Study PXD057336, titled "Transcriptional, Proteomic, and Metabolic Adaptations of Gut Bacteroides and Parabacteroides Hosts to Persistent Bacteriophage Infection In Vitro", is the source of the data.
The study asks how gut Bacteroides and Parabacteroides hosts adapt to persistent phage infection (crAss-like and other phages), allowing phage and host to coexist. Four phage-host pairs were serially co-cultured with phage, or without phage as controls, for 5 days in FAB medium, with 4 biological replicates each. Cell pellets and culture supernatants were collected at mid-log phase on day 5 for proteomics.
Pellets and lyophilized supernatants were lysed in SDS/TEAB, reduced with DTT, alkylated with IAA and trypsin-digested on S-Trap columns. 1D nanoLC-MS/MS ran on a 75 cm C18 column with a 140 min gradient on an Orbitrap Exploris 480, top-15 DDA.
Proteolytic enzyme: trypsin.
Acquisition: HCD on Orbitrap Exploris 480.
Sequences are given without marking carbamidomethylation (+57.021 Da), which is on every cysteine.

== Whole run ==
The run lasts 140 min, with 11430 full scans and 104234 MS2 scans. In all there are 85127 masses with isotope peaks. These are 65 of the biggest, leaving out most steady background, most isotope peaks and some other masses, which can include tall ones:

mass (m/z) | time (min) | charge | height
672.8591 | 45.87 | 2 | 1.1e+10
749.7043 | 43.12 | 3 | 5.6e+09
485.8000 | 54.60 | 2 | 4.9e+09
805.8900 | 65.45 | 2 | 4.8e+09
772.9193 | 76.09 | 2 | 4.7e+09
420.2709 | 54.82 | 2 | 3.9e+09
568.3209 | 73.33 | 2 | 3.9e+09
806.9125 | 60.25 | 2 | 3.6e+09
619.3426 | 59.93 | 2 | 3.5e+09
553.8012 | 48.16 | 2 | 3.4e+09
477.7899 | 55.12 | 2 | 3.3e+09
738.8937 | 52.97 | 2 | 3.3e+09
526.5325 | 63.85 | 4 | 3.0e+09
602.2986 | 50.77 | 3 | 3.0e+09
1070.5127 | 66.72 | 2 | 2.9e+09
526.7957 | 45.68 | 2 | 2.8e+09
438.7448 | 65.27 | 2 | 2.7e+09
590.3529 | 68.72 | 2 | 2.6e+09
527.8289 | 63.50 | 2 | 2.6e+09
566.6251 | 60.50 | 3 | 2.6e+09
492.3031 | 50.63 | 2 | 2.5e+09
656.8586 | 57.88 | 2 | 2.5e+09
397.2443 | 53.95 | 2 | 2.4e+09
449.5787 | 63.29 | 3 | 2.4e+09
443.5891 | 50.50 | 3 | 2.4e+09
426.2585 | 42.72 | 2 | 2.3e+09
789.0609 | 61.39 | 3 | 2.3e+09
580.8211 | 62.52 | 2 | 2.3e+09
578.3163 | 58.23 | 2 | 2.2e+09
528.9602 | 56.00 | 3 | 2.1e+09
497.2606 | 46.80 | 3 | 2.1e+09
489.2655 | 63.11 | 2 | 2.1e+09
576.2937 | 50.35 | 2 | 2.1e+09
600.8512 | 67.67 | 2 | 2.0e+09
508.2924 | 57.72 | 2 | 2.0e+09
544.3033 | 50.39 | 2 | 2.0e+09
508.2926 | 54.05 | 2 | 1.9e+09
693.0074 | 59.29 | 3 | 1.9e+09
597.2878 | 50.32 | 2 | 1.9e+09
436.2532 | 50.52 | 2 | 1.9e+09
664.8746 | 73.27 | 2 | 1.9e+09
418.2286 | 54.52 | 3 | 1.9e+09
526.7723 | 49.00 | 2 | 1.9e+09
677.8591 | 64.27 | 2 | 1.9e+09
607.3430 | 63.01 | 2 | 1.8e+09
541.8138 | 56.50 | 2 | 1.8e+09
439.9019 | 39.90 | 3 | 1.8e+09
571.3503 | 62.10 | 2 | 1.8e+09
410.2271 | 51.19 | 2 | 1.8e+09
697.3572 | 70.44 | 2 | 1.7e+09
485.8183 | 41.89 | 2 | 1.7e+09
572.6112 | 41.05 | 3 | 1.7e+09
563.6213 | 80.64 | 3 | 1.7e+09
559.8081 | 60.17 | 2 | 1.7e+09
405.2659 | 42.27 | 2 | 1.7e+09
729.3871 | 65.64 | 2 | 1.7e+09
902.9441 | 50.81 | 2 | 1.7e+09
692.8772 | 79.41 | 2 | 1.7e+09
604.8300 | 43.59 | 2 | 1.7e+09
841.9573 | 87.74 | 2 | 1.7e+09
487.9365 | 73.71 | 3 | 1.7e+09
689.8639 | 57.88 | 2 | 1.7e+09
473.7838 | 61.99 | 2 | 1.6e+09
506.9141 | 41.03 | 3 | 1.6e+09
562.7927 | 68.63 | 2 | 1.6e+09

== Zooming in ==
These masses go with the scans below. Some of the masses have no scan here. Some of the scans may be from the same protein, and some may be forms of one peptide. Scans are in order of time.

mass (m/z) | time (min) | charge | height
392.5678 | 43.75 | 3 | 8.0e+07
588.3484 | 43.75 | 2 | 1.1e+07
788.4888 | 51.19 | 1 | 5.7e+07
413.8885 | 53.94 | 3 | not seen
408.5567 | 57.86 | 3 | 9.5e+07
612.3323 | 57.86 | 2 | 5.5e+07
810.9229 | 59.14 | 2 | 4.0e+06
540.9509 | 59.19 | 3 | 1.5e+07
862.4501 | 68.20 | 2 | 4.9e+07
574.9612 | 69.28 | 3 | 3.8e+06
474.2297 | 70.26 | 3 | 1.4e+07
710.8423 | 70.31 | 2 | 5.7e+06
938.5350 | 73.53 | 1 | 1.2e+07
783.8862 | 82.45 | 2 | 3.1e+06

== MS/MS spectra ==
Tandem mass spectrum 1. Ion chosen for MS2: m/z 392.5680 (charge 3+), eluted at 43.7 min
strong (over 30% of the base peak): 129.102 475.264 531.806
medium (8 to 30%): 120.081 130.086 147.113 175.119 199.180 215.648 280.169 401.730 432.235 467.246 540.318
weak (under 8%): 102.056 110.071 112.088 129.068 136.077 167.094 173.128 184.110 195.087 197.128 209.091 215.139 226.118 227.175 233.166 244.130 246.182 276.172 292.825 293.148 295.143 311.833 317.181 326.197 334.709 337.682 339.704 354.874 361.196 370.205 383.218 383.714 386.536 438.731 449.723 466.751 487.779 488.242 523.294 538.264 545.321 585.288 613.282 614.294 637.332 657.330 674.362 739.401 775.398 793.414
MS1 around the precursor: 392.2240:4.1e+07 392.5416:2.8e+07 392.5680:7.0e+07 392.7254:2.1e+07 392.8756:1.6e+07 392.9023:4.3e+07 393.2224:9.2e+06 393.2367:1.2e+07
Proposed peptide: LLFKDEVRR
Confidence in the match: secure, 99%
From: GMP synthase [glutamine-hydrolyzing] (guaA, A0A414LBZ7, Bacteroides intestinalis) (or a close relative)
Peak labels:
- Imm-E, 102.06
- Imm-R-NH3, 112.09
- Imm-F, 120.08
- y1, 175.12
- a2, 199.18
- y3++, 215.65
- b2, 227.18
- int KD, 244.13
- int FK, 276.17
- y4++, 280.17
- y7+++, 317.18
- y5++, 337.68
- y8+++, 354.87
- y6++, 401.73
- y7-NH3++, 466.75
- y7++, 475.26
- y8-NH3++, 523.29
- y8++, 531.81
- y5-NH3, 657.33
- y5, 674.36

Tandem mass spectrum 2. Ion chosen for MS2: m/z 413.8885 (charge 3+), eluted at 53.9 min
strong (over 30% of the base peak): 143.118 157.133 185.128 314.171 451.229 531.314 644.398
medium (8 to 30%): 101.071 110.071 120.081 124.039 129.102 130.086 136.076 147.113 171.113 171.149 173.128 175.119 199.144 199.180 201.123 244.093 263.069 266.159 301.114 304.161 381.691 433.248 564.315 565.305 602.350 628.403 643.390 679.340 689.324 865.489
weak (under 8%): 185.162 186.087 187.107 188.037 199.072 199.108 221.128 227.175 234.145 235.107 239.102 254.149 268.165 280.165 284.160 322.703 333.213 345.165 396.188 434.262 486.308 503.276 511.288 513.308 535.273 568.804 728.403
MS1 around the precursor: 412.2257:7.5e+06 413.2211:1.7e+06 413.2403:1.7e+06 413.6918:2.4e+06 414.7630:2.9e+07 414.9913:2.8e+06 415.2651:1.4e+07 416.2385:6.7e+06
Proposed peptide: GLGM(ox)PEHLITR
Confidence in the match: probable, 90%
From: GMP synthase [glutamine-hydrolyzing] (guaA, A0A414LBZ7, Bacteroides intestinalis)
Peak labels:
- Imm-H, 110.07
- a2, 143.12
- b2, 171.11
- y1, 175.12
- y7++, 433.25
- y9-CH4SO++, 503.28
- y9++, 535.27
- y7, 865.49
Probable second peptide in the scan: ALIPTVSK, 2+, precursor 414.76. Ions: y1 147.11, b2 185.13, y2 234.15, y3 333.21, y4 434.26, y5 531.31, y6 644.40

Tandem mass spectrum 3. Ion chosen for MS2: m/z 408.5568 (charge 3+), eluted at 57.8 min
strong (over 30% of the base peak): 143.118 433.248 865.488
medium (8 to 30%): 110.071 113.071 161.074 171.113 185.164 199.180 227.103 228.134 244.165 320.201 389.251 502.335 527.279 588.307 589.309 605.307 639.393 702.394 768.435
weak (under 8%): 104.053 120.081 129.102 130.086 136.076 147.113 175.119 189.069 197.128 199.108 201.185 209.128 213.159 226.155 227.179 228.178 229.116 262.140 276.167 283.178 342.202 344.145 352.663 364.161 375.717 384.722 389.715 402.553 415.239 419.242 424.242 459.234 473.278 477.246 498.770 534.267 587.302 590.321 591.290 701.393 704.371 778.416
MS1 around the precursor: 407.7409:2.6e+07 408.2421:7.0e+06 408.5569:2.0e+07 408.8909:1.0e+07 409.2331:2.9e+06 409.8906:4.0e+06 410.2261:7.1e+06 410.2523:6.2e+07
Against scan 2, this peptide measures about 16.00 Da lighter. Recurring here: scan 2's b2, y1, y7 and y7++. Shifted by that mass, divided by the ion's charge: scan 2's y9++ to 527.28.
Proposed peptide: GLGMPEHLITR
Confidence in the match: secure, 99%
From: GMP synthase [glutamine-hydrolyzing] (guaA, A0A414LBZ7, Bacteroides intestinalis)
Peak labels:
- Imm-M, 104.05
- Imm-H, 110.07
- a2, 143.12
- int GM-CO, 161.07
- b2, 171.11
- y1, 175.12
- int GM, 189.07
- int PE-CO, 199.11
- int PE, 227.10
- b3, 228.13
- y2, 276.17
- y5++, 320.20
- b7-H2O++, 352.66
- int PEH, 364.16
- y6-H2O++, 375.72
- y6++, 384.72
- y3, 389.25
- precursor-H2O+++, 402.55
- y7-H2O++, 424.24
- y7++, 433.25
- int PEHL, 477.25
- y8++, 498.77
- y4, 502.34
- y9++, 527.28
- y5, 639.39
- y6, 768.44
- y7, 865.49

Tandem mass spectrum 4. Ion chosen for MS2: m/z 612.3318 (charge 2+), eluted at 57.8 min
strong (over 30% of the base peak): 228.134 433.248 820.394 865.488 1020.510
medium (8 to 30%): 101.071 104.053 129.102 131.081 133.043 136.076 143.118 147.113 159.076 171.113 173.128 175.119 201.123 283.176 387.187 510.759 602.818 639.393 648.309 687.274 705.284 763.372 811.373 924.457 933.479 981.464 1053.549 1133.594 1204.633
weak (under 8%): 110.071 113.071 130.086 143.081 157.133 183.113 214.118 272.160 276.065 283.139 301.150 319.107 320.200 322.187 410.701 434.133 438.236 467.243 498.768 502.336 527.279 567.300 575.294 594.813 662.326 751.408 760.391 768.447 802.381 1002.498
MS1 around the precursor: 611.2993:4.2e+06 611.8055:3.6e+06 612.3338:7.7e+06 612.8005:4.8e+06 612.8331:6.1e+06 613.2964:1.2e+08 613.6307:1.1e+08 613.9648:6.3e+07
Same neutral mass as scan 3, in a different charge state and at about the same time. Recurring here: that scan's y1, y4, y5, y5++, y7, y7++, y8++ and y9++.
Proposed peptide: GLGMPEHLITR
Confidence in the match: secure, 99%
From: GMP synthase [glutamine-hydrolyzing] (guaA, A0A414LBZ7, Bacteroides intestinalis)
Peak labels:
- Imm-M, 104.05
- Imm-H, 110.07
- a2, 143.12
- b2, 171.11
- y1, 175.12
- b3, 228.13
- y5++, 320.20
- y7++, 433.25
- y8++, 498.77
- y4, 502.34
- y9++, 527.28
- y5, 639.39
- y6-NH3, 751.41
- y7, 865.49
- y9, 1053.55
Probable second peptide in the scan: TGCDSLAISIGTSHGAYK, 3+, precursor 613.30. Ions: y1 147.11, b2 159.08, b3 319.11, b4 434.13, y4 438.24, y5 575.29, y6 662.33, b7 705.28, y7 763.37, y8 820.39, y9 933.48, y10 1020.51, y11 1133.59, y12 1204.63

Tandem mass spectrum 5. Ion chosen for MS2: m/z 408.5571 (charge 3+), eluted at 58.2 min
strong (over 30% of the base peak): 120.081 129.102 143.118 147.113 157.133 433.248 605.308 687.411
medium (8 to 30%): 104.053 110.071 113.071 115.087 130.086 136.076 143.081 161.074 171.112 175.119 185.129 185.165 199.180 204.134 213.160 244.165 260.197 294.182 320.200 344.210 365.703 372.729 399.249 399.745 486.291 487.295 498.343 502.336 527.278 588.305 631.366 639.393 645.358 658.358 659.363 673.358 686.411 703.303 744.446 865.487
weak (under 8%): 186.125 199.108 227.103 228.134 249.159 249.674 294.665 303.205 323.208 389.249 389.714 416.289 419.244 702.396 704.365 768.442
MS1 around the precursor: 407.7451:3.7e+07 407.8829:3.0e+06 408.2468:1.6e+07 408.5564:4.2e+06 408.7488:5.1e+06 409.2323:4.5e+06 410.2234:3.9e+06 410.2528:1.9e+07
Same neutral mass as scan 4, at another charge and at about the same time. The peaks in common include scan 4's b3, y1, y4, y5, y5++, y7, y7++ and y9++.
Proposed peptide: GLGMPEHLITR
Confidence in the match: secure, 99%
From: GMP synthase [glutamine-hydrolyzing] (guaA, A0A414LBZ7, Bacteroides intestinalis)
Peak labels:
- Imm-M, 104.05
- Imm-H, 110.07
- a2, 143.12
- b2, 171.11
- y1, 175.12
- y3-H2O++, 186.13
- b3, 228.13
- y5++, 320.20
- y3, 389.25
- y7++, 433.25
- y4, 502.34
- y9++, 527.28
- y5, 639.39
- y6, 768.44
- y7, 865.49

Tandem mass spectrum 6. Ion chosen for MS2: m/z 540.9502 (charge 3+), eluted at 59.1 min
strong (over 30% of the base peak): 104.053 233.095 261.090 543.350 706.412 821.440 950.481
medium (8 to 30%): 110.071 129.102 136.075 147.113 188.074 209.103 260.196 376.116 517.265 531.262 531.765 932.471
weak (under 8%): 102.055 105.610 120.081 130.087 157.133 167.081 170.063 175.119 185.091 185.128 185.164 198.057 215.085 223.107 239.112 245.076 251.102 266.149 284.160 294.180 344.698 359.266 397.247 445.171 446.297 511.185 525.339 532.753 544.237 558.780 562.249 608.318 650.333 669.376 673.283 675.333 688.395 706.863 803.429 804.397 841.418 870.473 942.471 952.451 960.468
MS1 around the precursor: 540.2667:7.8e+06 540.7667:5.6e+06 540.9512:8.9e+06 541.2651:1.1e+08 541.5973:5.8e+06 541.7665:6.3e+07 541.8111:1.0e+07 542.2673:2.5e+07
Proposed peptide: AHLSSFDKDNVLFK
Confidence in the match: probable, 90%
From: GMP synthase [glutamine-hydrolyzing] (guaA, A0A414LBZ7, Bacteroides intestinalis)
Peak labels:
- Imm-H, 110.07
- Imm-F, 120.08
- y1-H2O, 129.10
- y1-NH3, 130.09
- y1, 147.11
- b2, 209.10
- y2, 294.18
- y11++, 650.33
- y12++, 706.86
Probable second peptide in the scan: MEDYPSVLK, 2+, precursor 541.26. Ions: y2 260.20, b2 261.09, y3 359.27, b3 376.12, y4 446.30, y5 543.35, y6 706.41, y7 821.44, y8 950.48

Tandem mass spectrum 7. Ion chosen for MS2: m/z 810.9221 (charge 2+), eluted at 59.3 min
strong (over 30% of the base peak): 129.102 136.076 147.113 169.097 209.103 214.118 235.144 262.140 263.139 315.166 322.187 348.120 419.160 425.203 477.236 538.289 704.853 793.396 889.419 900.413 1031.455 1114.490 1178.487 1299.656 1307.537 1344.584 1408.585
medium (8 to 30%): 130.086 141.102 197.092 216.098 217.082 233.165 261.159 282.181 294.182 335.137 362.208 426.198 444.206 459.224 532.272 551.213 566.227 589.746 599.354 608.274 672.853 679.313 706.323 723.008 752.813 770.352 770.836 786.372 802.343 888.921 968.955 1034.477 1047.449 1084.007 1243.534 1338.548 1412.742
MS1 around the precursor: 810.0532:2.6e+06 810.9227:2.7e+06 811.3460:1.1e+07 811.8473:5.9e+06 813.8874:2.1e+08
The same neutral mass as scan 6, in a different charge state and at about the same time. The peaks in common include that scan's b2, y1 and y2.
Proposed peptide: AHLSSFDKDNVLFK
Confidence in the match: probable, 90%
From: GMP synthase [glutamine-hydrolyzing] (guaA, A0A414LBZ7, Bacteroides intestinalis)
Peak labels:
- y1-H2O, 129.10
- y1-NH3, 130.09
- y1, 147.11
- b2, 209.10
- y2, 294.18
- b3, 322.19
- y11, 1299.66
- y12, 1412.74
Probable second peptide in the scan: VNTEM(ox)MNTM(ox)IYDK, 2+, precursor 811.35. Ions: b2 214.12, y2 262.14, b3 315.17, y3 425.20, b4 444.21, y4 538.29, y6 786.37, y7 900.41, y8 1031.46, y9 1178.49, y10 1307.54, y11 1408.59

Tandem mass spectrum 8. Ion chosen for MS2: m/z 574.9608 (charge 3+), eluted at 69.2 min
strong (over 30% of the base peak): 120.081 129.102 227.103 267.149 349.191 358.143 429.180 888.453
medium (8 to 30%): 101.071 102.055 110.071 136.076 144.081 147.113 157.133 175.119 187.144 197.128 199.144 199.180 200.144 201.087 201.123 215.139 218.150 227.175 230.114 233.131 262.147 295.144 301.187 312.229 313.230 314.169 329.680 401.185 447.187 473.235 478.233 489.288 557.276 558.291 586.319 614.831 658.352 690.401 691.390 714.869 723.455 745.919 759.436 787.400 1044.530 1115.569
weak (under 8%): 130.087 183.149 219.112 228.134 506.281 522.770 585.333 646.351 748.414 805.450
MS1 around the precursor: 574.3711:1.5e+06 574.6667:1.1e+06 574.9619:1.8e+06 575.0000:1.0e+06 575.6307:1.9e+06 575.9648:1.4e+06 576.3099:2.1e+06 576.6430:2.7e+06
Proposed peptide: FFAELAGVTEPEEKR
Confidence in the match: secure, 99%
From: GMP synthase [glutamine-hydrolyzing] (guaA, A0A414LBZ7, Bacteroides intestinalis)
Peak labels:
- Imm-E, 102.06
- Imm-F, 120.08
- y1, 175.12
- int AGV, 228.13
- a2, 267.15
- b2, 295.14
- int AEL, 314.17
- y5++, 329.68
- y9++, 522.77
- y10++, 558.29
- y11++, 614.83
- y5, 658.35
- y13++, 714.87
- y6, 787.40
- y9, 1044.53
- y10, 1115.57

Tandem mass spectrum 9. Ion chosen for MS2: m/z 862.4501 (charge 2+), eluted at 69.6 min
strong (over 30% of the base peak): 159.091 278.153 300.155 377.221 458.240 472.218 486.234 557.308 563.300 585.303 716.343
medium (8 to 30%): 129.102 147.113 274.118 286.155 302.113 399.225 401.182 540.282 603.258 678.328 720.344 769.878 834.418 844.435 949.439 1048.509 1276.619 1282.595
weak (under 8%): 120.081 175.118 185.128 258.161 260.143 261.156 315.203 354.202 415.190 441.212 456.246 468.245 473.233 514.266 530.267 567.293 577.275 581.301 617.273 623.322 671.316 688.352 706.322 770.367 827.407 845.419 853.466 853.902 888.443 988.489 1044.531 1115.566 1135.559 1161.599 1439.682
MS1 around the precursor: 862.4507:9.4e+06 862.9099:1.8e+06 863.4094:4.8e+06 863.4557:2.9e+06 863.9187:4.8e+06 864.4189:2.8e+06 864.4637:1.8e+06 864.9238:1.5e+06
Proposed peptide: FFAELAGVTEPEEKR isolated at M+1
Confidence in the match: outside chance, 35%
From: GMP synthase [glutamine-hydrolyzing] (guaA, A0A414LBZ7, Bacteroides intestinalis), if the peptide is right
Peak labels:
- Imm-F, 120.08
- y1, 175.12
- y9-NH3++, 514.27
- y6-NH3, 770.37
- y7, 888.44
- y9, 1044.53
- y10, 1115.57

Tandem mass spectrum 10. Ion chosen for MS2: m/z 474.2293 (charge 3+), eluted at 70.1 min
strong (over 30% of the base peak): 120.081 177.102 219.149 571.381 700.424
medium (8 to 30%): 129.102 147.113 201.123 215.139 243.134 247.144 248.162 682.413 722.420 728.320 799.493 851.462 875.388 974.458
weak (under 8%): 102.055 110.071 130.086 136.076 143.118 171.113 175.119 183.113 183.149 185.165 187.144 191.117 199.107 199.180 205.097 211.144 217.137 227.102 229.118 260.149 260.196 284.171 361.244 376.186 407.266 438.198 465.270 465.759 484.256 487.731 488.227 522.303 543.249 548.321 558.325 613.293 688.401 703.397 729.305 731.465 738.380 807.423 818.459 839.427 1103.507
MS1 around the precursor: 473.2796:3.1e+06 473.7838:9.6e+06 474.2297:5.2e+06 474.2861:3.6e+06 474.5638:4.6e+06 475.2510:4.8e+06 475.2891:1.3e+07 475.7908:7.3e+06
Proposed peptide: GFIEVFDEEAHK
Confidence in the match: secure, 99%
From: GMP synthase [glutamine-hydrolyzing] (guaA, A0A414LBZ7, Bacteroides intestinalis)
Peak labels:
- Imm-E, 102.06
- Imm-H, 110.07
- Imm-F, 120.08
- y1-H2O, 129.10
- y1-NH3, 130.09
- y1, 147.11
- a2, 177.10
- b2, 205.10
- y2, 284.17
- y7++, 438.20
- y4, 484.26
- y8++, 487.73
- y9-H2O++, 543.25
- y5, 613.29
- y6, 728.32
- y7, 875.39
- y8, 974.46
- y9, 1103.51
Probable second peptide in the scan: FVEPLITK, 2+, precursor 473.78. Ions: b2 247.14, y2 248.16, y3 361.24, b3 376.19, y5 571.38, y6 700.42, y7 799.49

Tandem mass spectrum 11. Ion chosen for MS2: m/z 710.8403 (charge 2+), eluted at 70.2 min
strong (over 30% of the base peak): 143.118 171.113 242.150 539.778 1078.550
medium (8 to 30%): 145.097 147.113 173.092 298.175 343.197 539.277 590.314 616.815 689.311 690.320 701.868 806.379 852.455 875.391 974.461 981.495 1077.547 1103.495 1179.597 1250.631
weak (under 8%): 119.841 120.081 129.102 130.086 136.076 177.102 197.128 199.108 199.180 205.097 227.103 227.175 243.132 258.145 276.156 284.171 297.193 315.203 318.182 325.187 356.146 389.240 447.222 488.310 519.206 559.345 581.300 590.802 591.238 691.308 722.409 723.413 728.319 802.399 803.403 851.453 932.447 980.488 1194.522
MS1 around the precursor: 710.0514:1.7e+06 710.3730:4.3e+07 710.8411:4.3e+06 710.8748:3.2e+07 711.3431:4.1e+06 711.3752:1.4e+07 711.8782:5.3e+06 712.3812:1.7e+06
Same neutral mass as scan 10, at another charge and at about the same time. Shared peaks include scan 10's b2, y1, y2, y6, y7, y8 and y9.
Proposed peptide: GFIEVFDEEAHK
Confidence in the match: probable, 90%
From: GMP synthase [glutamine-hydrolyzing] (guaA, A0A414LBZ7, Bacteroides intestinalis)
Peak labels:
- Imm-F, 120.08
- y1-H2O, 129.10
- y1-NH3, 130.09
- y1, 147.11
- a2, 177.10
- b2, 205.10
- y2, 284.17
- b3, 318.18
- y6-NH3++, 356.15
- b4, 447.22
- y6, 728.32
- y7, 875.39
- y8, 974.46
- y9, 1103.50
Probable second peptide in the scan: GLATPEEYAVLEK, 2+, precursor 710.37. Ions: b2 171.11, b3 242.15, y2 276.16, b4 343.20, y3 389.24, y4 488.31, y5 559.35, y6 722.41, y7 851.45, y8 980.49, y9 1077.55

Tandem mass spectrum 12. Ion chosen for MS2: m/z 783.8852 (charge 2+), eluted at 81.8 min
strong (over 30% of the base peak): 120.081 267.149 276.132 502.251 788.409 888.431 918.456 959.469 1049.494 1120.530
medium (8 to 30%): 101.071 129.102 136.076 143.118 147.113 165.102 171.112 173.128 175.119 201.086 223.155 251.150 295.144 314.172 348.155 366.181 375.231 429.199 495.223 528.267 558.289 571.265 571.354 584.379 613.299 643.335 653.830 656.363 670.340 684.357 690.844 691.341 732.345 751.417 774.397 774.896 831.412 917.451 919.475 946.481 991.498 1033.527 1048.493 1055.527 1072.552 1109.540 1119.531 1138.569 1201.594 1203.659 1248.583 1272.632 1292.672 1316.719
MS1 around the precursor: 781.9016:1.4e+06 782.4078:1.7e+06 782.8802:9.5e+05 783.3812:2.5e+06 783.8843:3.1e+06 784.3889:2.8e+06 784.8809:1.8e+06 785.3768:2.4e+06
Against scan 8, the neutral mass is about 156.10 Da lighter. Recurring here: scan 8's b2. Moved by the same mass: that scan's y5 to 502.25 (y4 here), y9 to 888.43 (y8 here), y10 to 959.47 (y9 here).
Proposed peptide: FFAELAGVTEPEEK
Confidence in the match: secure, 99%
From: GMP synthase [glutamine-hydrolyzing] (guaA, A0A414LBZ7, Bacteroides intestinalis)
Peak labels:
- Imm-F, 120.08
- y1-H2O, 129.10
- y1, 147.11
- int AE, 201.09
- a2, 267.15
- b2, 295.14
- int AEL, 314.17
- int FAE, 348.16
- b3, 366.18
- b4, 495.22
- y4, 502.25
- y10-NH3++, 528.27
- y6, 732.35
- y7, 831.41
- y8, 888.43
- y9, 959.47
- y10-NH3, 1055.53
- y10, 1072.55
- y11, 1201.59
- y12, 1272.63

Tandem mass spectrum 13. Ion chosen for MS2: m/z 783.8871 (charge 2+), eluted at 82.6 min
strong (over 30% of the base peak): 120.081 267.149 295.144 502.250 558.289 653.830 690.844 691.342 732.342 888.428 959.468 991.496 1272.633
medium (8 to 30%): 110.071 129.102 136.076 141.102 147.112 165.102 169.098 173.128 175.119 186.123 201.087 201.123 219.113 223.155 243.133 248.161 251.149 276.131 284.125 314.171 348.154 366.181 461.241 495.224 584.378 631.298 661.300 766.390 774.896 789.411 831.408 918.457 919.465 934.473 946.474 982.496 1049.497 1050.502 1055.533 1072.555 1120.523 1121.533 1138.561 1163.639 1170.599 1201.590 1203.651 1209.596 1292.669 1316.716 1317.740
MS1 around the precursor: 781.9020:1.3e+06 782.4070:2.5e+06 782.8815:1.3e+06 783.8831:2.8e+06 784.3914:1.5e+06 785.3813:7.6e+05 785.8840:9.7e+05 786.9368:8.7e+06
Same precursor as scan 12. Shared peaks include that scan's y4, y6, y7, y8, y9, y10, y11 and y12.
Proposed peptide: FFAELAGVTEPEEK
Confidence in the match: secure, 99%
From: GMP synthase [glutamine-hydrolyzing] (guaA, A0A414LBZ7, Bacteroides intestinalis)
Peak labels:
- Imm-F, 120.08
- y1-H2O, 129.10
- y1, 147.11
- int VT-CO, 173.13
- int AE, 201.09
- int VT, 201.12
- int FA, 219.11
- int EL, 243.13
- a2, 267.15
- b2, 295.14
- int AEL, 314.17
- int FAE, 348.15
- b3, 366.18
- int FAEL, 461.24
- b4, 495.22
- y4, 502.25
- y5, 631.30
- y6, 732.34
- y7, 831.41
- y8, 888.43
- y9, 959.47
- y10-NH3, 1055.53
- y10, 1072.56
- y11, 1201.59
- y12, 1272.63

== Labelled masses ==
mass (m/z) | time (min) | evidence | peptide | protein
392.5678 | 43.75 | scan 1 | LLFKDEVRR | guaA (or a close relative)
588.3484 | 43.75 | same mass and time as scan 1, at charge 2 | LLFKDEVRR | guaA (or a close relative)
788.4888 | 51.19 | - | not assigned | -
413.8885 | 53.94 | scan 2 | GLGM(ox)PEHLITR | guaA
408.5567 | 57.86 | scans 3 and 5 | GLGMPEHLITR | guaA
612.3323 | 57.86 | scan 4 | GLGMPEHLITR | guaA
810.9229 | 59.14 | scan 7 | AHLSSFDKDNVLFK | guaA
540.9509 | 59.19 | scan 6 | AHLSSFDKDNVLFK | guaA
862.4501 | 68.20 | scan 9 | FFAELAGVTEPEEKR isolated at M+1 (only a guess) | guaA, if the peptide is right
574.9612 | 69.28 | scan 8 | FFAELAGVTEPEEKR | guaA
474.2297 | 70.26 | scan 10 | GFIEVFDEEAHK | guaA
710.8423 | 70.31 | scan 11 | GFIEVFDEEAHK | guaA
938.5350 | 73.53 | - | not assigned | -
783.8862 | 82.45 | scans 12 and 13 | FFAELAGVTEPEEK | guaA

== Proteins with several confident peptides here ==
- Scans 1, 2, 3, 4, 5, 6, 7, 8, 10, 11, 12 and 13: 6 peptides of GMP synthase [glutamine-hydrolyzing] (guaA, A0A414LBZ7, Bacteroides intestinalis). These scans cover residues 104-117, 279-293, 299-310, 360-368 and 372-382 of its 517 residues. 1 of the peptides could also come from a close relative. Scan 9 may belong here too.